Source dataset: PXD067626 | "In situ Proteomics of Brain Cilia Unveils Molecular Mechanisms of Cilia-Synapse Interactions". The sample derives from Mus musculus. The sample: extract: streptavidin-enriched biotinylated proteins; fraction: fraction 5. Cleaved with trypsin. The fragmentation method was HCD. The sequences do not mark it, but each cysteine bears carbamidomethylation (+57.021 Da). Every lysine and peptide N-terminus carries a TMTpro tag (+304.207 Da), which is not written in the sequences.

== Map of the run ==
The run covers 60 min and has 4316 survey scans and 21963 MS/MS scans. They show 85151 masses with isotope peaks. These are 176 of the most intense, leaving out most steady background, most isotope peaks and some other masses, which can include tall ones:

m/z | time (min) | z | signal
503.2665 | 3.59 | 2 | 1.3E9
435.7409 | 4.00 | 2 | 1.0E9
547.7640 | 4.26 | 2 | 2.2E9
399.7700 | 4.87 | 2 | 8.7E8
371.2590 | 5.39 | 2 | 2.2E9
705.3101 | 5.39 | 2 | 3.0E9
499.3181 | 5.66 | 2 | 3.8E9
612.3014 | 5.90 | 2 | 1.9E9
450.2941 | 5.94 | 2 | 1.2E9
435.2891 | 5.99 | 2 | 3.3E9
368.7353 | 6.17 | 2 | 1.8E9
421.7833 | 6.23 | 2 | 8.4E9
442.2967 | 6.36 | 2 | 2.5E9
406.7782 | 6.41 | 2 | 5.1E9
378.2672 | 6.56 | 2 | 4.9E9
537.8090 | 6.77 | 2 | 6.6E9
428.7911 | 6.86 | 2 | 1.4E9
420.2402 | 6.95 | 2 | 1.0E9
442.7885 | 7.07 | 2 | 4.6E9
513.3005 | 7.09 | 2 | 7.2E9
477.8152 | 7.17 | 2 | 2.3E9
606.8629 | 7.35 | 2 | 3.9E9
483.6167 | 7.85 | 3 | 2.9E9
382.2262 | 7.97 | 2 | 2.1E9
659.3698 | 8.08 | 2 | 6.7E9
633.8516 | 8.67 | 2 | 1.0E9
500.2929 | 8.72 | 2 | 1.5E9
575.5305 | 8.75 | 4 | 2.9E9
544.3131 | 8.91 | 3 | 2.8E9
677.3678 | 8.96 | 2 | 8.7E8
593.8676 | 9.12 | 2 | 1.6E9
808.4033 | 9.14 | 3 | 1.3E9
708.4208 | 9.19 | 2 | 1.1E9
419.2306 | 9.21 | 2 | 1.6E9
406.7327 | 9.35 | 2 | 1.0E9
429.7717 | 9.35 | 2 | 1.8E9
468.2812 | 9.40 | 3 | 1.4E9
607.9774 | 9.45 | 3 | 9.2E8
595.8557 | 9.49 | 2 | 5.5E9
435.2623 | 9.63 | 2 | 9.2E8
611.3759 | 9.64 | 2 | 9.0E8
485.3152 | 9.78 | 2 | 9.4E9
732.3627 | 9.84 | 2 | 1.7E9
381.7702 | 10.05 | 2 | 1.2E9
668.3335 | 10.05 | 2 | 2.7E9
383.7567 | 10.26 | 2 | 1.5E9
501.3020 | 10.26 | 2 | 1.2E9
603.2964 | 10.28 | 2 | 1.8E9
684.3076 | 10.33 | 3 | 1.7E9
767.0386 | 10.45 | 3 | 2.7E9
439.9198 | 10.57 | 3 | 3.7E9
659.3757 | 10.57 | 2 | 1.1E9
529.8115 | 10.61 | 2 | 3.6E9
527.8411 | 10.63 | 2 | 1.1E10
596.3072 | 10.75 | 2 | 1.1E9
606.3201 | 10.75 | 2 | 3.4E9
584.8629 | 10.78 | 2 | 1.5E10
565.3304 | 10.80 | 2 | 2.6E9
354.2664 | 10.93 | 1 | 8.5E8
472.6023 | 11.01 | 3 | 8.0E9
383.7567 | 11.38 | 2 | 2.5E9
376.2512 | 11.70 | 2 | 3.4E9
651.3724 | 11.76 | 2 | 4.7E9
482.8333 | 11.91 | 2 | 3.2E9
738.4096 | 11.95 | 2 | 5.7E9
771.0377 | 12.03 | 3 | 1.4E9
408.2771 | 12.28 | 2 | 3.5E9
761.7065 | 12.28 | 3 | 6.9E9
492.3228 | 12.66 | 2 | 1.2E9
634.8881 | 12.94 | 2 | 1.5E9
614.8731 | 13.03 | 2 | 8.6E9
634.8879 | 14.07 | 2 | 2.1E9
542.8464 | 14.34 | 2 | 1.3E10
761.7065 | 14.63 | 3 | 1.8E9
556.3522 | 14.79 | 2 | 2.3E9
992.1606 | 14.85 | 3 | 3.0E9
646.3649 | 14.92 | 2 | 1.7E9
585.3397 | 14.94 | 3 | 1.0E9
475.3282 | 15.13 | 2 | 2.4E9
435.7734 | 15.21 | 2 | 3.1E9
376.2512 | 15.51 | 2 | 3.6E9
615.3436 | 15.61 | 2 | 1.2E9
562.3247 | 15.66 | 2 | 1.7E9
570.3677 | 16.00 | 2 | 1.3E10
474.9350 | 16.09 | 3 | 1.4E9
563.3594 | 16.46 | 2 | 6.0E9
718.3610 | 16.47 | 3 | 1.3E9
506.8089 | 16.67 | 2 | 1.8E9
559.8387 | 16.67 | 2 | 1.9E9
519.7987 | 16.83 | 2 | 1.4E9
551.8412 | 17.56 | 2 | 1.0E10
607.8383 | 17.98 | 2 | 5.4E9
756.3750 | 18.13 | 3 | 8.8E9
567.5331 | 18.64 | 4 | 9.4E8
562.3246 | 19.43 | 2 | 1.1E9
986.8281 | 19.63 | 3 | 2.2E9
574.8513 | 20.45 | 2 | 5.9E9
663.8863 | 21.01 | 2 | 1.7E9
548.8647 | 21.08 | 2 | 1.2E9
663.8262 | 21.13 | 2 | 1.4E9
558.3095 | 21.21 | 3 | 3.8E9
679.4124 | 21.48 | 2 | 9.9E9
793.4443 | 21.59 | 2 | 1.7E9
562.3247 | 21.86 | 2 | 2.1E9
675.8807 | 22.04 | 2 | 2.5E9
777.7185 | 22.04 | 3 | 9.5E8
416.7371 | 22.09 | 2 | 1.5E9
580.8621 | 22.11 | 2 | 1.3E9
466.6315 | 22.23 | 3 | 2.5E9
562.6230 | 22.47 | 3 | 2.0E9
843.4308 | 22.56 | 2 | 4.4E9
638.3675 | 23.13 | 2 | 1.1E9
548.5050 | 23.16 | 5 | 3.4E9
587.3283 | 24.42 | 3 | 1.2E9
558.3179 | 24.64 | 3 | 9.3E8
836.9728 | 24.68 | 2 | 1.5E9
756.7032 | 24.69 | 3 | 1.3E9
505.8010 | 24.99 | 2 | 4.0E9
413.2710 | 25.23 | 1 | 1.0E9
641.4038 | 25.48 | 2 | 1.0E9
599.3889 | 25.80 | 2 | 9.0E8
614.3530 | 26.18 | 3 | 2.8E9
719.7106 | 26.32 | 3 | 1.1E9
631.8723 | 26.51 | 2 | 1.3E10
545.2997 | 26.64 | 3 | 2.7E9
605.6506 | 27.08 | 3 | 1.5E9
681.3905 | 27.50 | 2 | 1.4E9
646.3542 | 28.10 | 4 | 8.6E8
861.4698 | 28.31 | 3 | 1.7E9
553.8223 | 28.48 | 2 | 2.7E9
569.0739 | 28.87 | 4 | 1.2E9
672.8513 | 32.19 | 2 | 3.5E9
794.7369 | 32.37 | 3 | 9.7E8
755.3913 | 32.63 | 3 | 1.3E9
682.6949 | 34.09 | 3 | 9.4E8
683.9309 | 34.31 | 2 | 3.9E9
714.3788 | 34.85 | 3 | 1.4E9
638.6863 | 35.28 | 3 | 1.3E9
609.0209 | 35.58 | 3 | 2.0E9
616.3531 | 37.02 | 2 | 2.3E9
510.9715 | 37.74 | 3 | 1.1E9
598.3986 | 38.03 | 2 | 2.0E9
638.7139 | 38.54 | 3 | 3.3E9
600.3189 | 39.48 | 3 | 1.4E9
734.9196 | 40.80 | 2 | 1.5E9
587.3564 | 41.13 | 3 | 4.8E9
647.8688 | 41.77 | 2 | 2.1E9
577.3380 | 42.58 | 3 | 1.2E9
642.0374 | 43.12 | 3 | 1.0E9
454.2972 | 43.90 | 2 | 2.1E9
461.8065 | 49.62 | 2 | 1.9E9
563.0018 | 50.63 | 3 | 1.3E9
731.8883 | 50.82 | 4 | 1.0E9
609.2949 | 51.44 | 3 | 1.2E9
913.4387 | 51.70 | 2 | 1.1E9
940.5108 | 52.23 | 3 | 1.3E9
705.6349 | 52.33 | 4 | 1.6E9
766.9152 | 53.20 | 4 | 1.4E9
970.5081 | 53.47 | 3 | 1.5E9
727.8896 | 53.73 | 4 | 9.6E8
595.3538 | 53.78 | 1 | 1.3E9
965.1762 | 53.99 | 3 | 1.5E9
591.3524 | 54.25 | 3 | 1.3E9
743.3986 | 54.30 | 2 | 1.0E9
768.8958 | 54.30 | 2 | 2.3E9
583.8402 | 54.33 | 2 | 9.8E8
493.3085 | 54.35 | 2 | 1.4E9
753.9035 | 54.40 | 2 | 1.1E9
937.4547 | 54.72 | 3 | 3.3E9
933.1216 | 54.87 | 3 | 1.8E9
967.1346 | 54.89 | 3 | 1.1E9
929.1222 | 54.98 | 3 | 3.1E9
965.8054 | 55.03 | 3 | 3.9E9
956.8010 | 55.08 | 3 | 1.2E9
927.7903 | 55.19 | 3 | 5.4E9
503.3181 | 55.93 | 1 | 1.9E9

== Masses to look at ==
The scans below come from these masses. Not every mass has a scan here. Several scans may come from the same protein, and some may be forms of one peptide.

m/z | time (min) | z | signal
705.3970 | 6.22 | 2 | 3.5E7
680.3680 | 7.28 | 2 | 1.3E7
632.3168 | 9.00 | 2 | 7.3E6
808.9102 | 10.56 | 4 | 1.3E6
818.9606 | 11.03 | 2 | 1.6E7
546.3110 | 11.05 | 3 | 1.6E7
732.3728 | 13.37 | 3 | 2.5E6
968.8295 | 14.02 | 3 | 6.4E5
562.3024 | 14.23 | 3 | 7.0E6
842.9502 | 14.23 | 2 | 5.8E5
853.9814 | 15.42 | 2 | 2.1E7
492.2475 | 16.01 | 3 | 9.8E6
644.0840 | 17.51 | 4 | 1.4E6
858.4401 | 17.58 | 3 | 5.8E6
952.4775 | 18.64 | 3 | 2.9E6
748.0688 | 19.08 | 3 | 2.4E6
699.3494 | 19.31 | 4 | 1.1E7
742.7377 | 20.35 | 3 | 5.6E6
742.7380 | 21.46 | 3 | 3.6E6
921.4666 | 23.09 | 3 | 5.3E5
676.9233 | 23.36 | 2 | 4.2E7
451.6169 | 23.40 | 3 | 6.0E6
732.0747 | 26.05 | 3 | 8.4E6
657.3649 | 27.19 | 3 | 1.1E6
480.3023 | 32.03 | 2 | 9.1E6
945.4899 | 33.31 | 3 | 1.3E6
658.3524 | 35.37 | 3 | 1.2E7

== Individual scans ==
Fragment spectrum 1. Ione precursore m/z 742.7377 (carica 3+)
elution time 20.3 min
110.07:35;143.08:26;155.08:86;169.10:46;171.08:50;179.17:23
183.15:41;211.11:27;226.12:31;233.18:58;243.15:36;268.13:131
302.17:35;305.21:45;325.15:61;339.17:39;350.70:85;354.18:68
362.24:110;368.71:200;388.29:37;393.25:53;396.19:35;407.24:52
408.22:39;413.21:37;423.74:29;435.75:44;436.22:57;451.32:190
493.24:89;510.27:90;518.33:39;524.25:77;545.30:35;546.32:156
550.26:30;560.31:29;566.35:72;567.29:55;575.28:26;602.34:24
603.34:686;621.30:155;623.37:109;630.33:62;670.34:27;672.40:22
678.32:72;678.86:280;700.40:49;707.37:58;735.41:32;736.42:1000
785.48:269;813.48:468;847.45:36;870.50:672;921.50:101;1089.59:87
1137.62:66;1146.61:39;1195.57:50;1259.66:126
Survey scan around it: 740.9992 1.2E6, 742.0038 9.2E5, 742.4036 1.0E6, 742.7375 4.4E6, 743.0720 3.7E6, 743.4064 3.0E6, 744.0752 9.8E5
First choice: GP(+15.99)AGPIGPP(+15.99)GPAGQP(+15.99)GDK 75% or none of these 25%
Source protein: Collagen alpha-1(III) chain (Col3a1, P08121), if the peptide is right
What each peak is: 451.32 = y(1) +K; 566.35 = y(2) +D; 623.37 = y(3) +G; 736.42 = y(4) +P(+15.99); 368.71 = y(4)^2; 921.50 = y(6) +GQ; 1089.59 = y(8) +PA; 545.30 = y(8)^2; 1146.61 = y(9) +G; 1259.66 = y(10) +P(+15.99); 630.33 = y(10)^2; 678.86 = y(11)^2 +P; 707.37 = y(12)^2 +G; 362.24 = b(1) +G; 546.32 = b(3) +P(+15.99)A; 603.34 = b(4) +G; 700.40 = b(5) +P; 813.48 = b(6) +I; 870.50 = b(7) +G; 1137.62 = b(10) +PP(+15.99)G; 847.45 = y(5)-17; 423.74 = y(5)-18^2; 670.34 = y(11)-17^2; 518.33 = a(3); 672.40 = a(5); 785.48 = a(6); 143.08 = internal P(+15.99)G-28; 155.08 = internal GP; 169.10 = internal PA; 171.08 = internal P(+15.99)G; 211.11 = internal PP(+15.99); 226.12 = internal AGP; 268.13 = internal GPP(+15.99); 325.15 = internal GPP(+15.99)G; 339.17 = internal P(+15.99)AGP; 354.18 = internal PAGQ; 396.19 = internal P(+15.99)GPAG; 436.22 = internal PP(+15.99)GPA; 493.24 = internal PP(+15.99)GPAG; 524.25 = internal P(+15.99)GPAGQ; 305.21 = tag ion

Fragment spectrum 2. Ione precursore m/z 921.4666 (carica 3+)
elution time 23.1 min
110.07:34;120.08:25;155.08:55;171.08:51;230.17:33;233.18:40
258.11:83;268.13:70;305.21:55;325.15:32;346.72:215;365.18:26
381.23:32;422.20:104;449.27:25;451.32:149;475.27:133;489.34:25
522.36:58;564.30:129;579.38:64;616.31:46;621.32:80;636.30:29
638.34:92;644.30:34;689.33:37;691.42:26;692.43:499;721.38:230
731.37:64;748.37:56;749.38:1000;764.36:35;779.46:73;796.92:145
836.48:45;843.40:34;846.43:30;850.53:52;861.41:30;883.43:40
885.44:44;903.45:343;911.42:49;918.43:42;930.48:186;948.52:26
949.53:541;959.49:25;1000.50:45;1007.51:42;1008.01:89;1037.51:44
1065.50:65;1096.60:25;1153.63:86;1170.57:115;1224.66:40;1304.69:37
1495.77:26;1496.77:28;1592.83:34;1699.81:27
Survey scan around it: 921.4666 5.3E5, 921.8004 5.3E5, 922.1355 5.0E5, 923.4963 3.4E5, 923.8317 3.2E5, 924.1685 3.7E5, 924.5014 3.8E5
First choice: GSDGQPGPP(+15.99)GPP(+15.99)GTAGFP(+15.99)GSP(+15.99)GAK 70% or none of these 30%
Source protein: Collagen alpha-1(III) chain (Col3a1, P08121), if the peptide is right
What each peak is: 451.32 = y(1) +K; 522.36 = y(2) +A; 579.38 = y(3) +G; 692.43 = y(4) +P(+15.99); 346.72 = y(4)^2; 779.46 = y(5) +S; 836.48 = y(6) +G; 949.53 = y(7) +P(+15.99); 475.27 = y(7)^2; 1096.60 = y(8) +F; 1153.63 = y(9) +G; 1224.66 = y(10) +A; 1495.77 = y(13) +P(+15.99)GT; 1592.83 = y(14) +P; 796.92 = y(14)^2; 930.48 = y(17)^2 +PP(+15.99)G; 1007.51 = y(19)^2 +PG; 449.27 = b(2) +GS; 564.30 = b(3) +D; 621.32 = b(4) +G; 749.38 = b(5) +Q; 846.43 = b(6) +P; 903.45 = b(7) +G; 1000.50 = b(8) +P; 1170.57 = b(10) +P(+15.99)G; 381.23 = y(5)-18^2; 731.37 = b(5)-18; 885.44 = b(7)-18; 721.38 = a(5); 155.08 = internal PG; 171.08 = internal P(+15.99)G; 258.11 = internal P(+15.99)GS; 268.13 = internal GPP(+15.99); 325.15 = internal GPP(+15.99)G; 365.18 = internal PGPP(+15.99); 422.20 = internal PGPP(+15.99)G; 120.08 = imm F; 305.21 = tag ion; 1008.01 = y(19)^2 iso1; 1496.77 = y(13) iso1

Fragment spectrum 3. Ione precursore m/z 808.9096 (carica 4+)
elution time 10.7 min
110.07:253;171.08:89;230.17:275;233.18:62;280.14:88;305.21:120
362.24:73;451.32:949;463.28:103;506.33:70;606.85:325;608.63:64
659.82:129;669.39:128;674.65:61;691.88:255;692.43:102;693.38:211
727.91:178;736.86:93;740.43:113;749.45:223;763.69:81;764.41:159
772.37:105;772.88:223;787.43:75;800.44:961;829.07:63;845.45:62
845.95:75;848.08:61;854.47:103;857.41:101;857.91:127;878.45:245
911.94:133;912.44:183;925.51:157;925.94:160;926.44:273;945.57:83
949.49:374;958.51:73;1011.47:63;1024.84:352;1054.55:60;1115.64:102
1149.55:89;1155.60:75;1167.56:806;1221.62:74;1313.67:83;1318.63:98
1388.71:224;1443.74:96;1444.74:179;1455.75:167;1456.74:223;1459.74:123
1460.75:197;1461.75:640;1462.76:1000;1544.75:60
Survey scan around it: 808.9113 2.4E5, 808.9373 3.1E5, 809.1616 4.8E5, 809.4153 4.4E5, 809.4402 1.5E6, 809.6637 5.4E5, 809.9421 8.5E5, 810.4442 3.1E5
First choice: GDRGENGSP(+15.99)GAPGAP(+15.99)GHP(+15.99)GPP(+15.99)GPVGPSGK 30% or none of these 70%
Source protein: Collagen alpha-1(III) chain (Col3a1, P08121), if the peptide is right
What each peak is: 451.32 = y(1) +K; 692.43 = y(4) +PSG; 749.45 = y(5) +G; 945.57 = y(7) +PV; 1115.64 = y(9) +P(+15.99)G; 606.85 = y(10)^2 +P; 691.88 = y(12)^2 +P(+15.99)G; 845.45 = y(15)^2 +P(+15.99)GH; 362.24 = b(1) +G; 1318.63 = b(11); 659.82 = b(11)^2; 736.86 = b(13)^2 +PG; 772.37 = b(14)^2 +A; 857.41 = b(16)^2 +P(+15.99)G; 925.94 = b(17)^2 +H; 949.49 = y(18)-17^2; 110.07 = imm H; 305.21 = tag ion; 845.95 = y(15)^2 iso1; 857.91 = b(16)^2 iso1; 926.44 = b(17)^2 iso1

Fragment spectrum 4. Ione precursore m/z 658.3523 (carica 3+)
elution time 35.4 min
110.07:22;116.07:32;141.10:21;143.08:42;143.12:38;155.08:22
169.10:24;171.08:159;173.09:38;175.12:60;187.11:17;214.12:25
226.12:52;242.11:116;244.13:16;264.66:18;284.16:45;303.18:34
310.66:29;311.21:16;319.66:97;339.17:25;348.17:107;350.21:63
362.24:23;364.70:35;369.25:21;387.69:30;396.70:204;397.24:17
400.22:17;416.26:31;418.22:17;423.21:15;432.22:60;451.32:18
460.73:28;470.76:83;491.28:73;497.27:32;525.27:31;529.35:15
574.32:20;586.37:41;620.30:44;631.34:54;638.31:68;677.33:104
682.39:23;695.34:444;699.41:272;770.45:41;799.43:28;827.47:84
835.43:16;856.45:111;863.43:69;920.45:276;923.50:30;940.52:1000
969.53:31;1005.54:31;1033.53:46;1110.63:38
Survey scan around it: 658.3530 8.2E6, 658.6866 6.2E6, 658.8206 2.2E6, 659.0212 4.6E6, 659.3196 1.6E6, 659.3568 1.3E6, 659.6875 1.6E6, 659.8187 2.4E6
First choice: GEM(+15.99)GPAGIP(+15.99)GAP(+15.99)GLIGAR 90%
Source protein: Collagen alpha-1(III) chain (Col3a1, P08121)
What each peak is: 175.12 = y(1) +R; 303.18 = y(3) +GA; 416.26 = y(4) +I; 529.35 = y(5) +L; 586.37 = y(6) +G; 699.41 = y(7) +P(+15.99); 350.21 = y(7)^2; 770.45 = y(8) +A; 827.47 = y(9) +G; 940.52 = y(10) +P(+15.99); 470.76 = y(10)^2; 1110.63 = y(12) +GI; 362.24 = b(1) +G; 491.28 = b(2) +E; 638.31 = b(3) +M(+15.99); 695.34 = b(4) +G; 863.43 = b(6) +PA; 920.45 = b(7) +G; 1033.53 = b(8) +I; 682.39 = y(7)-17; 923.50 = y(10)-17; 574.32 = b(3)-64; 620.30 = b(3)-18; 631.34 = b(4)-64; 677.33 = b(4)-18; 799.43 = b(6)-64; 856.45 = b(7)-64; 969.53 = b(8)-64; 835.43 = a(6); 1005.54 = a(8); 141.10 = internal PA-28; 143.08 = internal P(+15.99)G-28; 155.08 = internal GP; 169.10 = internal PA; 171.08 = internal P(+15.99)G; 226.12 = internal GPA; 242.11 = internal P(+15.99)GA; 284.16 = internal GIP(+15.99); 397.24 = internal P(+15.99)GLI; 525.27 = internal P(+15.99)GAP(+15.99)GL

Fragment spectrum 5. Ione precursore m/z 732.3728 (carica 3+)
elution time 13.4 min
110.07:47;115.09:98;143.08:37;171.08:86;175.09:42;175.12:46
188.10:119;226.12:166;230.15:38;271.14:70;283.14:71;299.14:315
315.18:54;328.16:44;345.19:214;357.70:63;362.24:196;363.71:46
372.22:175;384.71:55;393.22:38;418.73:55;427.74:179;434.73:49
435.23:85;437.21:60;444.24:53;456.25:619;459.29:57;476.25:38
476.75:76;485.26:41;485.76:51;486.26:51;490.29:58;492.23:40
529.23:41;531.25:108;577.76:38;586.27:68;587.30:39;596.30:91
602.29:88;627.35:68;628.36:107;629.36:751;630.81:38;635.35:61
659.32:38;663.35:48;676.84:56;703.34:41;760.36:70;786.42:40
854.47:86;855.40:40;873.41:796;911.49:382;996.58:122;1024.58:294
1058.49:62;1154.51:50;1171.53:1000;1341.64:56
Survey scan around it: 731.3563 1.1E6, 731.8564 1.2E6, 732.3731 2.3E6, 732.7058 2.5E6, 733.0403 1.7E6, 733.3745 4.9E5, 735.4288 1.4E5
First choice: GPP(+15.99)GPQGLP(+15.99)GQP(+15.99)GTAGEP(+15.99)GR 75% or none of these 25%
Source protein: Collagen alpha-1(III) chain (Col3a1, P08121), if the peptide is right
What each peak is: 175.12 = y(1) +R; 345.19 = y(3) +P(+15.99)G; 531.25 = y(5) +GE; 602.29 = y(6) +A; 703.34 = y(7) +T; 760.36 = y(8) +G; 873.41 = y(9) +P(+15.99); 437.21 = y(9)^2; 1058.49 = y(11) +GQ; 1171.53 = y(12) +P(+15.99); 586.27 = y(12)^2; 1341.64 = y(14) +GL; 362.24 = b(1) +G; 459.29 = b(2) +P; 629.36 = b(4) +P(+15.99)G; 854.47 = b(6) +PQ; 911.49 = b(7) +G; 1024.58 = b(8) +L; 328.16 = y(3)-17; 855.40 = y(9)-18; 492.23 = y(10)-18^2; 1154.51 = y(12)-17; 577.76 = y(12)-17^2; 996.58 = a(8); 143.08 = internal P(+15.99)G-28; 171.08 = internal P(+15.99)G; 226.12 = internal PQ; 283.14 = internal GPQ; 299.14 = internal P(+15.99)GQ; 529.23 = internal P(+15.99)GTAGE

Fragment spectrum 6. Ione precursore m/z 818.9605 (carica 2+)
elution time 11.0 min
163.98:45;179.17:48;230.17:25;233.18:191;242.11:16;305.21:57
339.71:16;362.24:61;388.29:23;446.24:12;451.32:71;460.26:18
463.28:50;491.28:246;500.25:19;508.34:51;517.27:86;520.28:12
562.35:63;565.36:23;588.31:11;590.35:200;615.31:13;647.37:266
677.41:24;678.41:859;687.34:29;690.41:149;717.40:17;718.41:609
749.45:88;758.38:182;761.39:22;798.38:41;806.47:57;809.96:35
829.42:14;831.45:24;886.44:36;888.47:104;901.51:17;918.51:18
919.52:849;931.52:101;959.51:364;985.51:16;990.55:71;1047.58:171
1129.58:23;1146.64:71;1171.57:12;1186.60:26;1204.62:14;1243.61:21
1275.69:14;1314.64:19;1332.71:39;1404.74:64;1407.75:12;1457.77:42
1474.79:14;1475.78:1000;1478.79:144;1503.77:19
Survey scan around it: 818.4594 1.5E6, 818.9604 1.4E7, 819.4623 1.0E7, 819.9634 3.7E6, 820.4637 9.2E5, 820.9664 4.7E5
First choice: GEVGAP(+15.99)GAP(+15.99)GGK 90%
Source protein: Collagen alpha-1(III) chain (Col3a1, P08121)
What each peak is: 451.32 = y(1) +K; 508.34 = y(2) +G; 565.36 = y(3) +G; 678.41 = y(4) +P(+15.99); 749.45 = y(5) +A; 806.47 = y(6) +G; 919.52 = y(7) +P(+15.99); 460.26 = y(7)^2; 990.55 = y(8) +A; 1047.58 = y(9) +G; 1146.64 = y(10) +V; 1275.69 = y(11) +E; 362.24 = b(1) +G; 491.28 = b(2) +E; 590.35 = b(3) +V; 647.37 = b(4) +G; 718.41 = b(5) +A; 831.45 = b(6) +P(+15.99); 888.47 = b(7) +G; 959.51 = b(8) +A; 1129.58 = b(10) +P(+15.99)G; 1186.60 = b(11) +G; 463.28 = a(2); 562.35 = a(3); 690.41 = a(5); 931.52 = a(8); 809.96 = parent-18^2; 242.11 = internal GAP(+15.99); 305.21 = tag ion

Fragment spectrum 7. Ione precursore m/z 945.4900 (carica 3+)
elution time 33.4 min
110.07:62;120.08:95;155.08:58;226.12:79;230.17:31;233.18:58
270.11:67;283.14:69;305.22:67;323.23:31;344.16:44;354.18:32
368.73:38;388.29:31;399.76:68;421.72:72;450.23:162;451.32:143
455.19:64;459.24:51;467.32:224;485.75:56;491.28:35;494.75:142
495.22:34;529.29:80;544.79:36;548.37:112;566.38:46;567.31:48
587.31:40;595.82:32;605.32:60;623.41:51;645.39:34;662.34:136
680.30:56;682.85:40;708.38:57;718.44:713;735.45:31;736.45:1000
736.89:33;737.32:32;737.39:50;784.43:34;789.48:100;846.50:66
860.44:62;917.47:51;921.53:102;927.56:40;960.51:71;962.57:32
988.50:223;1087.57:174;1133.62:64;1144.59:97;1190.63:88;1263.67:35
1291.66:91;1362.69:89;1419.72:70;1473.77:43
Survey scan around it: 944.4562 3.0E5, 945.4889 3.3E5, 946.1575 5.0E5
First choice: unknown

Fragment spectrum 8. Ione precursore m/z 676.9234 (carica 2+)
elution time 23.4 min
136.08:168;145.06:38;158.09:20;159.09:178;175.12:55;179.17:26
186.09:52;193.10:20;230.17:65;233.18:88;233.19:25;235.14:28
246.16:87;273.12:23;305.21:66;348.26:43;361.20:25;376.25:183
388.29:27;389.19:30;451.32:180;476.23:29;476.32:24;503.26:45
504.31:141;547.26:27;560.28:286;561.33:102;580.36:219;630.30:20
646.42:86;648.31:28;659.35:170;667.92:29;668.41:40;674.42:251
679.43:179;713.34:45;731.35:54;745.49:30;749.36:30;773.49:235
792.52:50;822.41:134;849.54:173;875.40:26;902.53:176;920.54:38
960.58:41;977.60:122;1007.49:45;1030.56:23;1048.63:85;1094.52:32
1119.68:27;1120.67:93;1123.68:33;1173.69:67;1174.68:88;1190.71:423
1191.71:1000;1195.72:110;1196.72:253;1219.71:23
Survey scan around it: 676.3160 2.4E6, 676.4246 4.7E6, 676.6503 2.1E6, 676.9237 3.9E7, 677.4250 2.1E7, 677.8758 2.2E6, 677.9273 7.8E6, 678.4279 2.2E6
First choice: AQGLVEK 99%
Source protein: Tubby-related protein 3 (Tulp3, O88413)
What each peak is: 451.32 = y(1) +K; 580.36 = y(2) +E; 679.43 = y(3) +V; 792.52 = y(4) +L; 849.54 = y(5) +G; 977.60 = y(6) +Q; 376.25 = b(1) +A; 504.31 = b(2) +Q; 561.33 = b(3) +G; 674.42 = b(4) +L; 773.49 = b(5) +V; 902.53 = b(6) +E; 960.58 = y(6)-17; 348.26 = a(1); 476.32 = a(2); 646.42 = a(4); 745.49 = a(5); 667.92 = parent-18^2; 668.41 = parent-17^2; 305.21 = tag ion

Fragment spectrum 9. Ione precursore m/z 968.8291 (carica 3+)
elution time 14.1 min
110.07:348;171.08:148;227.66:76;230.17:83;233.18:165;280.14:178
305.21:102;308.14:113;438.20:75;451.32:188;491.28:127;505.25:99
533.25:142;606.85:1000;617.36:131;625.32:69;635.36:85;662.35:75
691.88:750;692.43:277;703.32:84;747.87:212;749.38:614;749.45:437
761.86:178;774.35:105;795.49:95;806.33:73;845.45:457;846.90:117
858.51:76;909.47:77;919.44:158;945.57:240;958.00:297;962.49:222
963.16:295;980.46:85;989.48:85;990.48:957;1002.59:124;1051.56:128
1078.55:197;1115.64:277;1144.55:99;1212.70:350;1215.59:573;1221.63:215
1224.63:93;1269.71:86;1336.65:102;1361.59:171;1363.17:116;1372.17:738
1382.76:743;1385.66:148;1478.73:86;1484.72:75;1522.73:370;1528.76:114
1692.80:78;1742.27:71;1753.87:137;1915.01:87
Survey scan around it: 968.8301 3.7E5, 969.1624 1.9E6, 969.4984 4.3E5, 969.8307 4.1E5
First choice: GENGSP(+15.99)GAPGAP(+15.99)GHP(+15.99)GPP(+15.99)GPVGPSGK 75% or none of these 25%
Source protein: Collagen alpha-1(III) chain (Col3a1, P08121), if the peptide is right
What each peak is: 451.32 = y(1) +K; 692.43 = y(4) +PSG; 749.45 = y(5) +G; 945.57 = y(7) +PV; 1002.59 = y(8) +G; 1115.64 = y(9) +P(+15.99); 1212.70 = y(10) +P; 606.85 = y(10)^2; 1269.71 = y(11) +G; 635.36 = y(11)^2; 1382.76 = y(12) +P(+15.99); 691.88 = y(12)^2; 845.45 = y(15)^2 +P(+15.99)GH; 909.47 = y(17)^2 +GA; 1915.01 = y(18) +P; 958.00 = y(18)^2; 1078.55 = y(21)^2 +P(+15.99)GA; 491.28 = b(2) +GE; 662.35 = b(4) +NG; 749.38 = b(5) +S; 919.44 = b(7) +P(+15.99)G; 990.48 = b(8) +A; 1144.55 = b(10) +PG; 1215.59 = b(11) +A; 1385.66 = b(13) +P(+15.99)G; 1522.73 = b(14) +H; 761.86 = b(14)^2; 1692.80 = b(16) +P(+15.99)G; 846.90 = b(16)^2; 980.46 = b(19)^2 +PP(+15.99)G; 962.49 = a(8); 963.16 = parent-17^3; 171.08 = internal P(+15.99)G; 308.14 = internal P(+15.99)GH; 438.20 = internal P(+15.99)GPP(+15.99)G; 533.25 = internal PGAP(+15.99)GH; 110.07 = imm H; 305.21 = tag ion

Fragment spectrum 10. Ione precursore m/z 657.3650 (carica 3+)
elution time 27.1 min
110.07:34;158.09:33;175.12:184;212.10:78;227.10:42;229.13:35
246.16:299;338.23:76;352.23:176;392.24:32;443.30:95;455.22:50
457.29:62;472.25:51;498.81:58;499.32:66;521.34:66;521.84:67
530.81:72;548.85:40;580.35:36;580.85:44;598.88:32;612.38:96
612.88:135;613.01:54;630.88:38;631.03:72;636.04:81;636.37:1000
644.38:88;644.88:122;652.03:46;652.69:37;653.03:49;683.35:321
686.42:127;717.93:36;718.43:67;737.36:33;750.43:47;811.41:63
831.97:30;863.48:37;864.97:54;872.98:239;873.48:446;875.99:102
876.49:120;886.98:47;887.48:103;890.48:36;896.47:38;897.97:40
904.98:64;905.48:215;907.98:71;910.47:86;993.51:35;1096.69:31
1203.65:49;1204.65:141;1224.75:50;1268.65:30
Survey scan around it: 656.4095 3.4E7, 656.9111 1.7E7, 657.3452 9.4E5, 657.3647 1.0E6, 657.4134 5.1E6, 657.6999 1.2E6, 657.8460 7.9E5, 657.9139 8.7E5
First choice: RLEPLM(+15.99)VQPNPEAR 99%
Source protein: Tubby-related protein 3 (Tulp3, O88413)
What each peak is: 175.12 = y(1) +R; 246.16 = y(2) +A; 472.25 = y(4) +PE; 683.35 = y(6) +PN; 811.41 = y(7) +Q; 910.47 = y(8) +V; 352.23 = b(3)^2 +RLE; 457.29 = b(5)^2 +PL; 530.81 = b(6)^2 +M(+15.99); 580.35 = b(7)^2 +V; 644.38 = b(8)^2 +Q; 158.09 = y(1)-17; 229.13 = y(2)-17; 455.22 = y(4)-17; 993.51 = y(9)-64; 1203.65 = y(11)-64; 686.42 = b(3)-17; 392.24 = b(4)-17^2; 636.04 = parent-64^3; 580.85 = b(7)^2 iso1; 644.88 = b(8)^2 iso1

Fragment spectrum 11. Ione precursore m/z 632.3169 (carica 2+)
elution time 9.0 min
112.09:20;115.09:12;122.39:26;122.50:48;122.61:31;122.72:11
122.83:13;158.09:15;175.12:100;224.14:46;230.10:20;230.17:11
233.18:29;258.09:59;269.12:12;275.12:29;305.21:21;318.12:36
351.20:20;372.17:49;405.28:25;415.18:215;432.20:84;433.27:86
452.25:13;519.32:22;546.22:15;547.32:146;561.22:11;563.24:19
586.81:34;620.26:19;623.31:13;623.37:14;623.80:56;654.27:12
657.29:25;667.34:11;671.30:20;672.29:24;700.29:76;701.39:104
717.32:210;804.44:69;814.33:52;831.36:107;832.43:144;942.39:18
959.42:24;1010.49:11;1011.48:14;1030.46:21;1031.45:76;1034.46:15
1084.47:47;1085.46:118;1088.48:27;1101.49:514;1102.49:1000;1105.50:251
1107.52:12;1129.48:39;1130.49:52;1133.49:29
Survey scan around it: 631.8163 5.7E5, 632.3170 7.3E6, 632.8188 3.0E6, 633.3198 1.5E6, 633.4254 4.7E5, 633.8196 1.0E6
First choice: QNPGMPCR 99%
Source protein: N-acyl-aromatic-L-amino acid amidohydrolase (carboxylate-forming) (Acy3, Q91XE4)
What each peak is: 175.12 = y(1) +R; 432.20 = y(3) +PC; 563.24 = y(4) +M; 620.26 = y(5) +G; 717.32 = y(6) +P; 831.36 = y(7) +N; 433.27 = b(1) +Q; 547.32 = b(2) +N; 701.39 = b(4) +PG; 832.43 = b(5) +M; 158.09 = y(1)-17; 318.12 = y(2)-17; 415.18 = y(3)-17; 546.22 = y(4)-17; 700.29 = y(6)-17; 814.33 = y(7)-17; 405.28 = a(1); 519.32 = a(2); 804.44 = a(5); 623.31 = parent-18^2; 623.80 = parent-17^2; 269.12 = internal NPG; 112.09 = imm R-17; 305.21 = tag ion

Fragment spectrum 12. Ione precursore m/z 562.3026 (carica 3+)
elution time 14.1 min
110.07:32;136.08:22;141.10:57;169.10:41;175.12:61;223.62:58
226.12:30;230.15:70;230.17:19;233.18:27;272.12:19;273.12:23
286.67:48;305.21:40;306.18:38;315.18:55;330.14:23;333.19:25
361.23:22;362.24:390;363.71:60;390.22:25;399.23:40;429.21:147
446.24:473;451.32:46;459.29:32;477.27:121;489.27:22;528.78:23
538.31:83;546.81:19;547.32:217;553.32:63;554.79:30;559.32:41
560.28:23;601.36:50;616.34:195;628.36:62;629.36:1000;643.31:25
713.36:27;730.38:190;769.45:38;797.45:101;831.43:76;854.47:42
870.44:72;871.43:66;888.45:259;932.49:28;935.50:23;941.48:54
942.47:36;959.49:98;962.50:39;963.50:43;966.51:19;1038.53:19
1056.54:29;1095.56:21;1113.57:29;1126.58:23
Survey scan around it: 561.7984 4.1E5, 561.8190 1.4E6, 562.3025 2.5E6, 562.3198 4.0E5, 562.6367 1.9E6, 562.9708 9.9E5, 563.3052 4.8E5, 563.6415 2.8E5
First choice: GPP(+15.99)GPAGTNGIP(+15.99)GTR 90%
Source protein: Collagen alpha-1(III) chain (Col3a1, P08121)
What each peak is: 175.12 = y(1) +R; 333.19 = y(3) +GT; 446.24 = y(4) +P(+15.99); 223.62 = y(4)^2; 559.32 = y(5) +I; 616.34 = y(6) +G; 730.38 = y(7) +N; 831.43 = y(8) +T; 888.45 = y(9) +G; 959.49 = y(10) +A; 1056.54 = y(11) +P; 528.78 = y(11)^2; 1113.57 = y(12) +G; 362.24 = b(1) +G; 459.29 = b(2) +P; 629.36 = b(4) +P(+15.99)G; 797.45 = b(6) +PA; 854.47 = b(7) +G; 1126.58 = b(10) +TNG; 429.21 = y(4)-17; 713.36 = y(7)-17; 870.44 = y(9)-18; 871.43 = y(9)-17; 941.48 = y(10)-18; 942.47 = y(10)-17; 1038.53 = y(11)-18; 1095.56 = y(12)-18; 601.36 = a(4); 769.45 = a(6); 141.10 = internal PA-28; 169.10 = internal PA; 226.12 = internal GPA; 272.12 = internal P(+15.99)GT; 273.12 = internal GTN; 330.14 = internal GTNG; 305.21 = tag ion

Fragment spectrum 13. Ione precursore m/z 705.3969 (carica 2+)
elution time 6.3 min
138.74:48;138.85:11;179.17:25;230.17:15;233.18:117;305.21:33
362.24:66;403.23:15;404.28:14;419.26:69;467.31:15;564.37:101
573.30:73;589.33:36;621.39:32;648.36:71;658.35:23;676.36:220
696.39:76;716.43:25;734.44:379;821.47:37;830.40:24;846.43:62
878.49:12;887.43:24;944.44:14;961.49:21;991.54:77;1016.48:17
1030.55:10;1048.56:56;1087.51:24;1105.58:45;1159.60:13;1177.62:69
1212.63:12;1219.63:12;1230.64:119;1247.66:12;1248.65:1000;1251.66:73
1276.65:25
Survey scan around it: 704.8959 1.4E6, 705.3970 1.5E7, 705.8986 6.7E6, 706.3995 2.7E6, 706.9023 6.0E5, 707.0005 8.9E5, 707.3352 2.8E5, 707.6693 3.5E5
First choice: GGP(+15.99)GSP(+15.99)GP(+15.99)K 90%
Source protein: Collagen alpha-1(III) chain (Col3a1, P08121)
What each peak is: 564.37 = y(2) +P(+15.99)K; 621.39 = y(3) +G; 734.44 = y(4) +P(+15.99); 821.47 = y(5) +S; 878.49 = y(6) +G; 991.54 = y(7) +P(+15.99); 1048.56 = y(8) +G; 362.24 = b(1) +G; 419.26 = b(2) +G; 589.33 = b(4) +P(+15.99)G; 676.36 = b(5) +S; 846.43 = b(7) +P(+15.99)G; 716.43 = y(4)-18; 1030.55 = y(8)-18; 658.35 = b(5)-18; 648.36 = a(5); 696.39 = parent-18^2; 305.21 = tag ion

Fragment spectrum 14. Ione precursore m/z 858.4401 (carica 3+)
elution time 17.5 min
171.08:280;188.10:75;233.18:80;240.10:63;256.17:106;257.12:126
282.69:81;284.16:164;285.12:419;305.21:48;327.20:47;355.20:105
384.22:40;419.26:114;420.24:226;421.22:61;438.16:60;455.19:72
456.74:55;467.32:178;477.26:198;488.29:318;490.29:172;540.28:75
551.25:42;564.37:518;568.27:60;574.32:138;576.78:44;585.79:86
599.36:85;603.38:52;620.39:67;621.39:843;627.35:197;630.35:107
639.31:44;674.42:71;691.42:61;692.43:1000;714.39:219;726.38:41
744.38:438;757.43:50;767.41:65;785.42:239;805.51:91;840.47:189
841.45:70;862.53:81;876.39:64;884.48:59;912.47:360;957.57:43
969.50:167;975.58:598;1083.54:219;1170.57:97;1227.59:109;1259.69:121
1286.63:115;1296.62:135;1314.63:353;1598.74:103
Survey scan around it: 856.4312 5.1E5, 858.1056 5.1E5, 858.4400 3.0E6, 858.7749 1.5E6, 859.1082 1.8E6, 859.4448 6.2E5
First choice: DGPP(+15.99)GPAGNSGSP(+15.99)GNP(+15.99)GIAGP(+15.99)K 75% or none of these 25%
Source protein: Collagen alpha-1(III) chain (Col3a1, P08121), if the peptide is right
What each peak is: 564.37 = y(2) +P(+15.99)K; 282.69 = y(2)^2; 621.39 = y(3) +G; 692.43 = y(4) +A; 805.51 = y(5) +I; 862.53 = y(6) +G; 975.58 = y(7) +P(+15.99); 488.29 = y(7)^2; 1259.69 = y(10) +P(+15.99)GN; 630.35 = y(10)^2; 420.24 = b(1) +D; 477.26 = b(2) +G; 574.32 = b(3) +P; 744.38 = b(5) +P(+15.99)G; 912.47 = b(7) +PA; 969.50 = b(8) +G; 1083.54 = b(9) +N; 1170.57 = b(10) +S; 1227.59 = b(11) +G; 1314.63 = b(12) +S; 1598.74 = b(15) +P(+15.99)GN; 603.38 = y(3)-18; 674.42 = y(4)-18; 726.38 = b(5)-18; 1296.62 = b(12)-18; 884.48 = a(7); 1286.63 = a(12); 171.08 = internal P(+15.99)G; 284.16 = internal P(+15.99)GI; 285.12 = internal P(+15.99)GN; 355.20 = internal P(+15.99)GIA; 455.19 = internal P(+15.99)GNP(+15.99)G; 568.27 = internal P(+15.99)GNP(+15.99)GI; 305.21 = tag ion

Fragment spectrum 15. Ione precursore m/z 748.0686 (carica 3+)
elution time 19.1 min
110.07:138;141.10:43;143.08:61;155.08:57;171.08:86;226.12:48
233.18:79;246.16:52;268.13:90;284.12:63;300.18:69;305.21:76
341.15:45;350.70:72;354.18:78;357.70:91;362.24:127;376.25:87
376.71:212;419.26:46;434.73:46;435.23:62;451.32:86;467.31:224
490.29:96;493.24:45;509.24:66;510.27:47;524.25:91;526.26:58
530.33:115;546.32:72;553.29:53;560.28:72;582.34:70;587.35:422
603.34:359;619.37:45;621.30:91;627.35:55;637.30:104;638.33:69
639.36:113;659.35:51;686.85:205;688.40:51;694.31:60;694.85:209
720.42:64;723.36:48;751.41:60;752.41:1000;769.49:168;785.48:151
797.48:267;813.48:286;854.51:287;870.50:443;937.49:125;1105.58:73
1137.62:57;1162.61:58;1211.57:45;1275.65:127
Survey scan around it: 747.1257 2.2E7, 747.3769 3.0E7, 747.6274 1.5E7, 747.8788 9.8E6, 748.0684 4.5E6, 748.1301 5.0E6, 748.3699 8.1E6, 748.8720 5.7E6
First choice: no confident match

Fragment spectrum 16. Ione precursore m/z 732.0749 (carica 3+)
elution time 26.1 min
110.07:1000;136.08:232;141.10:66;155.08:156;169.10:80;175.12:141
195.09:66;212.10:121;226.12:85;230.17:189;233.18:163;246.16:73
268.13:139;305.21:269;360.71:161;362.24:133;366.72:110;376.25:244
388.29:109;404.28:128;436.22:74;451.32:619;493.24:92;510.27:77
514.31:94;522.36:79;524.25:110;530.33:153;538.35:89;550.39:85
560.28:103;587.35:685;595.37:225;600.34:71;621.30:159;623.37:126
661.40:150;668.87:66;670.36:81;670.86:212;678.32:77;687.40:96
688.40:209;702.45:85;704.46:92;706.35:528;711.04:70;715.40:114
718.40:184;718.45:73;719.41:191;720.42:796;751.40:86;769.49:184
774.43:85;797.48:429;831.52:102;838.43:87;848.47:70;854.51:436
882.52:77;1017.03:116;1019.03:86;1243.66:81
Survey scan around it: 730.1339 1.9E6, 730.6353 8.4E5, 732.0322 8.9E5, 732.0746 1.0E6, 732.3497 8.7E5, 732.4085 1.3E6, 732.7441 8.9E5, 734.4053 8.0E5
First choice: GPAGPIGPP(+15.99)GPAGQPGDK 65% or none of these 35%
Source protein: Collagen alpha-1(III) chain (Col3a1, P08121), if the peptide is right
What each peak is: 451.32 = y(1) +K; 623.37 = y(3) +GD; 720.42 = y(4) +P; 360.71 = y(4)^2; 1243.66 = y(10); 670.86 = y(11)^2 +P; 362.24 = b(1) +G; 530.33 = b(3) +PA; 587.35 = b(4) +G; 797.48 = b(6) +PI; 854.51 = b(7) +G; 769.49 = a(6); 226.12 = internal PAG; 268.13 = internal GPP(+15.99); 436.22 = internal PP(+15.99)GPA; 493.24 = internal PP(+15.99)GPAG; 524.25 = internal P(+15.99)GPAGQ; 305.21 = tag ion

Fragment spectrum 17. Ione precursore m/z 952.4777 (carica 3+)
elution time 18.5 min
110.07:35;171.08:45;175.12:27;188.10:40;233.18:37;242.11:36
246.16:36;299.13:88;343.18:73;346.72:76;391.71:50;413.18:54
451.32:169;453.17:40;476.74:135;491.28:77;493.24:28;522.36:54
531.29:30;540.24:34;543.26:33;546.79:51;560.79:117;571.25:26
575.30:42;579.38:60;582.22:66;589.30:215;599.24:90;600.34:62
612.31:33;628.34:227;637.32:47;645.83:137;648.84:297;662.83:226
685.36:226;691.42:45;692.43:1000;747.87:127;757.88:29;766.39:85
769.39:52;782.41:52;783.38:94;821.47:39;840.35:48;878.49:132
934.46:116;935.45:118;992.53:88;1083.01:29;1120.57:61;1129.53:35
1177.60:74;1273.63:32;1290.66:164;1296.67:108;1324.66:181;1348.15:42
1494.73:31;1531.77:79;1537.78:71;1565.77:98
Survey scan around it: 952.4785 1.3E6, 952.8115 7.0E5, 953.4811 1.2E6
First choice: GEHGPP(+15.99)GPAGFP(+15.99)GAP(+15.99)GQNGEP(+15.99)GAK 70% or none of these 30%
Source protein: Collagen alpha-1(III) chain (Col3a1, P08121), if the peptide is right
What each peak is: 451.32 = y(1) +K; 522.36 = y(2) +A; 579.38 = y(3) +G; 692.43 = y(4) +P(+15.99); 346.72 = y(4)^2; 821.47 = y(5) +E; 878.49 = y(6) +G; 992.53 = y(7) +N; 1290.66 = y(10) +P(+15.99)GQ; 645.83 = y(10)^2; 1531.77 = y(13) +P(+15.99)GA; 766.39 = y(13)^2; 491.28 = b(2) +GE; 628.34 = b(3) +H; 685.36 = b(4) +G; 343.18 = b(4)^2; 782.41 = b(5) +P; 391.71 = b(5)^2; 476.74 = b(7)^2 +P(+15.99)G; 1120.57 = b(9) +PA; 560.79 = b(9)^2; 1177.60 = b(10) +G; 589.30 = b(10)^2; 1324.66 = b(11) +F; 662.83 = b(11)^2; 1494.73 = b(13) +P(+15.99)G; 747.87 = b(13)^2; 1565.77 = b(14) +A; 783.38 = b(14)^2; 1273.63 = y(10)-17; 637.32 = y(10)-17^2; 757.88 = y(13)-17^2; 934.46 = b(7)-18; 600.34 = a(3); 1296.67 = a(11); 1537.78 = a(14); 171.08 = internal P(+15.99)G; 242.11 = internal P(+15.99)GA; 299.13 = internal P(+15.99)GQ; 413.18 = internal P(+15.99)GQN; 493.24 = internal PP(+15.99)GPAG; 540.24 = internal P(+15.99)GAP(+15.99)GQ; 543.26 = internal P(+15.99)GPAGF; 599.24 = internal P(+15.99)GQNGE; 110.07 = imm H

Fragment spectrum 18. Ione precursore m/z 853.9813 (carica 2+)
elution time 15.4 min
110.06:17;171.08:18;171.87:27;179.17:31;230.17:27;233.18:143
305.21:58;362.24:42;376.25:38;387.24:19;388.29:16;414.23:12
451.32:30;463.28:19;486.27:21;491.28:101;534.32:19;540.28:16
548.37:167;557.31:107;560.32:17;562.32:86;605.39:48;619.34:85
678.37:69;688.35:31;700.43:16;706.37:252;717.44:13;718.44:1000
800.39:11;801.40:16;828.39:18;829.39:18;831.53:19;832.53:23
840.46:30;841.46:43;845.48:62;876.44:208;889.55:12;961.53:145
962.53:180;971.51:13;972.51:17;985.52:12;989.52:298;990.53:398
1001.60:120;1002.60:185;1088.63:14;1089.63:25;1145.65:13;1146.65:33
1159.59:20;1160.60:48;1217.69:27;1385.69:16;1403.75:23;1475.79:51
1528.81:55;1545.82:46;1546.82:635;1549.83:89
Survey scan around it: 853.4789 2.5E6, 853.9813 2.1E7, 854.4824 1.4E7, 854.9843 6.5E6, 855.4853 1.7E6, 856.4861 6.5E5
First choice: GEAGSP(+15.99)GIP(+15.99)GPK 75% or none of these 25%
Source protein: Collagen alpha-1(III) chain (Col3a1, P08121), if the peptide is right
What each peak is: 451.32 = y(1) +K; 548.37 = y(2) +P; 605.39 = y(3) +G; 718.44 = y(4) +P(+15.99); 831.53 = y(5) +I; 1001.60 = y(7) +P(+15.99)G; 1088.63 = y(8) +S; 1145.65 = y(9) +G; 362.24 = b(1) +G; 491.28 = b(2) +E; 562.32 = b(3) +A; 619.34 = b(4) +G; 706.37 = b(5) +S; 876.44 = b(7) +P(+15.99)G; 989.52 = b(8) +I; 1159.59 = b(10) +P(+15.99)G; 700.43 = y(4)-18; 688.35 = b(5)-18; 801.40 = b(6)-18; 971.51 = b(8)-18; 463.28 = a(2); 534.32 = a(3); 678.37 = a(5); 961.53 = a(8); 171.08 = internal P(+15.99)G; 305.21 = tag ion

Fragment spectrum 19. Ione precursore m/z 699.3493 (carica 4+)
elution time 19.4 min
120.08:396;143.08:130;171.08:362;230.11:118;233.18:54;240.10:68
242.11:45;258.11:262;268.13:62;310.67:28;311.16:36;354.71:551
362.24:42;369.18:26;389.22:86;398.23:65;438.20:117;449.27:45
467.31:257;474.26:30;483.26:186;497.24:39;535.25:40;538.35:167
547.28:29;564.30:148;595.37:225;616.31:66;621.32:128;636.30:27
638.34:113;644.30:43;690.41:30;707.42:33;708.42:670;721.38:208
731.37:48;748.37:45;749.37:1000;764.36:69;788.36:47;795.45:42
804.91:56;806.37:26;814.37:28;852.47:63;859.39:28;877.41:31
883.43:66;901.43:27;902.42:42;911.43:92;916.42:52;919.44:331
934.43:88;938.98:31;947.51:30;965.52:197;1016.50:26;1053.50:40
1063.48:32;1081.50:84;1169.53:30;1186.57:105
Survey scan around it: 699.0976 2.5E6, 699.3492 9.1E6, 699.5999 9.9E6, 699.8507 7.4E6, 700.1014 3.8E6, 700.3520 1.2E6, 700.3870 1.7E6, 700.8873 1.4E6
First choice: no confident match

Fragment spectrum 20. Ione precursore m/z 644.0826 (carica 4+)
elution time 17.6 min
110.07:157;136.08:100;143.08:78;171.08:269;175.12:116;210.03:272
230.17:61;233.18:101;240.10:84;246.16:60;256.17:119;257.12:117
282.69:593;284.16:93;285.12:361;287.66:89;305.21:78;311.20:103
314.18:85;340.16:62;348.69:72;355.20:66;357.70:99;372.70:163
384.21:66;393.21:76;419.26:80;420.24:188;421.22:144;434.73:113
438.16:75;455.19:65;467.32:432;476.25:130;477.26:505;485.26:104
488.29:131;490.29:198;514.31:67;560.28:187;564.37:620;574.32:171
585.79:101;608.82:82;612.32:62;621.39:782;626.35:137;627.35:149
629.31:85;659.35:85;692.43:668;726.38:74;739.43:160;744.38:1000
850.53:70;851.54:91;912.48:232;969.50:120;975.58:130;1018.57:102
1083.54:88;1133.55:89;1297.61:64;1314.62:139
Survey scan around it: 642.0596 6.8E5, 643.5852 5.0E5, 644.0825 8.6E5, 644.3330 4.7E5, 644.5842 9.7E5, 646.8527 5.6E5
First choice: DGPP(+15.99)GPAGNSGSP(+15.99)GNP(+15.99)GIAGP(+15.99)K 75% or none of these 25%
Source protein: Collagen alpha-1(III) chain (Col3a1, P08121), if the peptide is right
What each peak is: 564.37 = y(2) +P(+15.99)K; 282.69 = y(2)^2; 621.39 = y(3) +G; 311.20 = y(3)^2; 692.43 = y(4) +A; 975.58 = y(7) +P(+15.99)GI; 488.29 = y(7)^2; 420.24 = b(1) +D; 477.26 = b(2) +G; 574.32 = b(3) +P; 744.38 = b(5) +P(+15.99)G; 912.48 = b(7) +PA; 969.50 = b(8) +G; 1083.54 = b(9) +N; 1314.62 = b(12) +SGS; 726.38 = b(5)-18; 1297.61 = b(12)-17; 143.08 = internal P(+15.99)G-28; 171.08 = internal P(+15.99)G; 284.16 = internal P(+15.99)GI; 285.12 = internal P(+15.99)GN; 340.16 = internal PAGN; 355.20 = internal P(+15.99)GIA; 455.19 = internal P(+15.99)GNP(+15.99)G; 305.21 = tag ion

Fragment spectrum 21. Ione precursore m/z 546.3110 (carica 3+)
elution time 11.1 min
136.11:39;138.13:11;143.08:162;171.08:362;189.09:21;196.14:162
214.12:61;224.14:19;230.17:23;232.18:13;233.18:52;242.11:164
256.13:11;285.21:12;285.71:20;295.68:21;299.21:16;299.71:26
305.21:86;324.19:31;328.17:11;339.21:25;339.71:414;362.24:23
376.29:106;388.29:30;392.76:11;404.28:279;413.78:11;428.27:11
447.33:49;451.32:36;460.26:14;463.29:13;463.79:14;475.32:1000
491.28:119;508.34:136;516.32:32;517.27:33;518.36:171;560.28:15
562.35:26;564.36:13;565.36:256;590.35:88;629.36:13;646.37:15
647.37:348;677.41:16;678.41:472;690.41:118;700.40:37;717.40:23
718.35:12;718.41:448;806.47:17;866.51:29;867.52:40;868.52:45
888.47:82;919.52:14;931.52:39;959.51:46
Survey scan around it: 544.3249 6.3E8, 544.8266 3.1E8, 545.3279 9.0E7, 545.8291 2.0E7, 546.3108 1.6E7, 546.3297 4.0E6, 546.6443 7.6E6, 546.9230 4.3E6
Same neutral mass as scan 6, at another charge and at about the same time. The peaks in common include that scan's b(8), y(1), y(2), y(3), y(4), y(6), y(7) and y(7)^2.
First choice: GEVGAP(+15.99)GAP(+15.99)GGK 90%
Source protein: Collagen alpha-1(III) chain (Col3a1, P08121)
What each peak is: 451.32 = y(1) +K; 508.34 = y(2) +G; 565.36 = y(3) +G; 678.41 = y(4) +P(+15.99); 339.71 = y(4)^2; 806.47 = y(6) +GA; 919.52 = y(7) +P(+15.99); 460.26 = y(7)^2; 362.24 = b(1) +G; 491.28 = b(2) +E; 590.35 = b(3) +V; 647.37 = b(4) +G; 718.41 = b(5) +A; 888.47 = b(7) +P(+15.99)G; 959.51 = b(8) +A; 629.36 = b(4)-18; 700.40 = b(5)-18; 463.29 = a(2); 562.35 = a(3); 690.41 = a(5); 931.52 = a(8); 143.08 = internal P(+15.99)G-28; 171.08 = internal P(+15.99)G; 242.11 = internal GAP(+15.99); 305.21 = tag ion

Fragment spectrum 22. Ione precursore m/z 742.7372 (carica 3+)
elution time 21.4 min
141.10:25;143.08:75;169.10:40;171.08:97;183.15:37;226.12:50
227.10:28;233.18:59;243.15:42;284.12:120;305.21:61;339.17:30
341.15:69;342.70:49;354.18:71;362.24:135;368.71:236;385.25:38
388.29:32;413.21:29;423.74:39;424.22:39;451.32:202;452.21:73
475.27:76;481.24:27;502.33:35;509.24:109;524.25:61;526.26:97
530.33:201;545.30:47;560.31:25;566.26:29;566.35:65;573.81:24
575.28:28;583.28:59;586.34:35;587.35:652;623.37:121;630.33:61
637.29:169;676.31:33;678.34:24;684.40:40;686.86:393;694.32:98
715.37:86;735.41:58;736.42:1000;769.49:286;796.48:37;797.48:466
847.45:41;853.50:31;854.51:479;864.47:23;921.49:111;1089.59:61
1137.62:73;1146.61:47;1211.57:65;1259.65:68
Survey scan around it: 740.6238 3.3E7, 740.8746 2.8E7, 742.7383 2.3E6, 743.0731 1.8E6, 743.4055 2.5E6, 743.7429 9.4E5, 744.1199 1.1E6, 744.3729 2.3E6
First choice: GPAGPIGP(+15.99)P(+15.99)GPAGQP(+15.99)GDK 90%
Source protein: Collagen alpha-1(III) chain (Col3a1, P08121)
What each peak is: 451.32 = y(1) +K; 566.35 = y(2) +D; 623.37 = y(3) +G; 736.42 = y(4) +P(+15.99); 368.71 = y(4)^2; 864.47 = y(5) +Q; 921.49 = y(6) +G; 1089.59 = y(8) +PA; 545.30 = y(8)^2; 1146.61 = y(9) +G; 573.81 = y(9)^2; 1259.65 = y(10) +P(+15.99); 630.33 = y(10)^2; 686.86 = y(11)^2 +P(+15.99); 715.37 = y(12)^2 +G; 362.24 = b(1) +G; 530.33 = b(3) +PA; 587.35 = b(4) +G; 684.40 = b(5) +P; 797.48 = b(6) +I; 854.51 = b(7) +G; 1137.62 = b(10) +P(+15.99)P(+15.99)G; 847.45 = y(5)-17; 423.74 = y(5)-18^2; 678.34 = y(11)-17^2; 502.33 = a(3); 769.49 = a(6); 141.10 = internal PA-28; 143.08 = internal GP(+15.99)-28; 169.10 = internal PA; 171.08 = internal GP(+15.99); 226.12 = internal PAG; 227.10 = internal P(+15.99)P(+15.99); 284.12 = internal GP(+15.99)P(+15.99); 339.17 = internal P(+15.99)GPA; 341.15 = internal GP(+15.99)P(+15.99)G; 354.18 = internal PAGQ; 452.21 = internal P(+15.99)P(+15.99)GPA; 509.24 = internal P(+15.99)P(+15.99)GPAG; 524.25 = internal P(+15.99)GPAGQ; 305.21 = tag ion

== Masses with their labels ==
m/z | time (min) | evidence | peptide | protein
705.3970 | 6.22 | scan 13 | GGP(+15.99)GSP(+15.99)GP(+15.99)K | Col3a1
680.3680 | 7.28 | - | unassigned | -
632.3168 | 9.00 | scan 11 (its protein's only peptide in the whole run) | QNPGMPCR | Acy3 (rests on one peptide)
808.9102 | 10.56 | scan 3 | GDRGENGSP(+15.99)GAPGAP(+15.99)GHP(+15.99)GPP(+15.99)GPVGPSGK (only a guess) | Col3a1, if the peptide is right
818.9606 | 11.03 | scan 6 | GEVGAP(+15.99)GAP(+15.99)GGK | Col3a1
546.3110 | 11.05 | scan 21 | GEVGAP(+15.99)GAP(+15.99)GGK | Col3a1
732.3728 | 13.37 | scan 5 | GPP(+15.99)GPQGLP(+15.99)GQP(+15.99)GTAGEP(+15.99)GR (uncertain) | Col3a1, if the peptide is right
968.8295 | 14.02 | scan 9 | GENGSP(+15.99)GAPGAP(+15.99)GHP(+15.99)GPP(+15.99)GPVGPSGK (uncertain) | Col3a1, if the peptide is right
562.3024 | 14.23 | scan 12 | GPP(+15.99)GPAGTNGIP(+15.99)GTR | Col3a1
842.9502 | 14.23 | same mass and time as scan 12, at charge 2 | GPP(+15.99)GPAGTNGIP(+15.99)GTR | Col3a1
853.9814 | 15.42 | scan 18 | GEAGSP(+15.99)GIP(+15.99)GPK (uncertain) | Col3a1, if the peptide is right
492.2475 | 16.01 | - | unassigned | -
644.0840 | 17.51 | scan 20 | DGPP(+15.99)GPAGNSGSP(+15.99)GNP(+15.99)GIAGP(+15.99)K (uncertain) | Col3a1, if the peptide is right
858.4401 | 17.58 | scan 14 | DGPP(+15.99)GPAGNSGSP(+15.99)GNP(+15.99)GIAGP(+15.99)K (uncertain) | Col3a1, if the peptide is right
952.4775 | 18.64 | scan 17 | GEHGPP(+15.99)GPAGFP(+15.99)GAP(+15.99)GQNGEP(+15.99)GAK (uncertain) | Col3a1, if the peptide is right
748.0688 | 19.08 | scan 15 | unassigned | -
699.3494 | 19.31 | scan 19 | unassigned | -
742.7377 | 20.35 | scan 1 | GP(+15.99)AGPIGPP(+15.99)GPAGQP(+15.99)GDK (uncertain) | Col3a1, if the peptide is right
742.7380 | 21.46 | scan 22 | GPAGPIGP(+15.99)P(+15.99)GPAGQP(+15.99)GDK | Col3a1
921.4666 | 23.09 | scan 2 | GSDGQPGPP(+15.99)GPP(+15.99)GTAGFP(+15.99)GSP(+15.99)GAK (uncertain) | Col3a1, if the peptide is right
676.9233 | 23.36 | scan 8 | AQGLVEK | Tulp3
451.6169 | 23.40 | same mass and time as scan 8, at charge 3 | AQGLVEK | Tulp3
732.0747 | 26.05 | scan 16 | GPAGPIGPP(+15.99)GPAGQPGDK (uncertain) | Col3a1, if the peptide is right
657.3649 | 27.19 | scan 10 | RLEPLM(+15.99)VQPNPEAR | Tulp3
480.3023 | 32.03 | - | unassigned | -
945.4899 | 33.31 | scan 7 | unassigned | -
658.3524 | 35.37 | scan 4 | GEM(+15.99)GPAGIP(+15.99)GAP(+15.99)GLIGAR | Col3a1

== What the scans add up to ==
- Scans 4, 6, 12, 13, 21 and 22: 5 peptides of Collagen alpha-1(III) chain (Col3a1, P08121). These scans cover residues 395-427, 662-673, 731-739 and 761-778 of its 1464 residues. Scans 1, 2, 3, 5, 9, 14, 16, 17, 18 and 20 may belong here too.
- Scans 8 and 10: 2 peptides of Tubby-related protein 3 (Tulp3, O88413). These scans cover residues 43-56 and 308-314 of its 460 residues.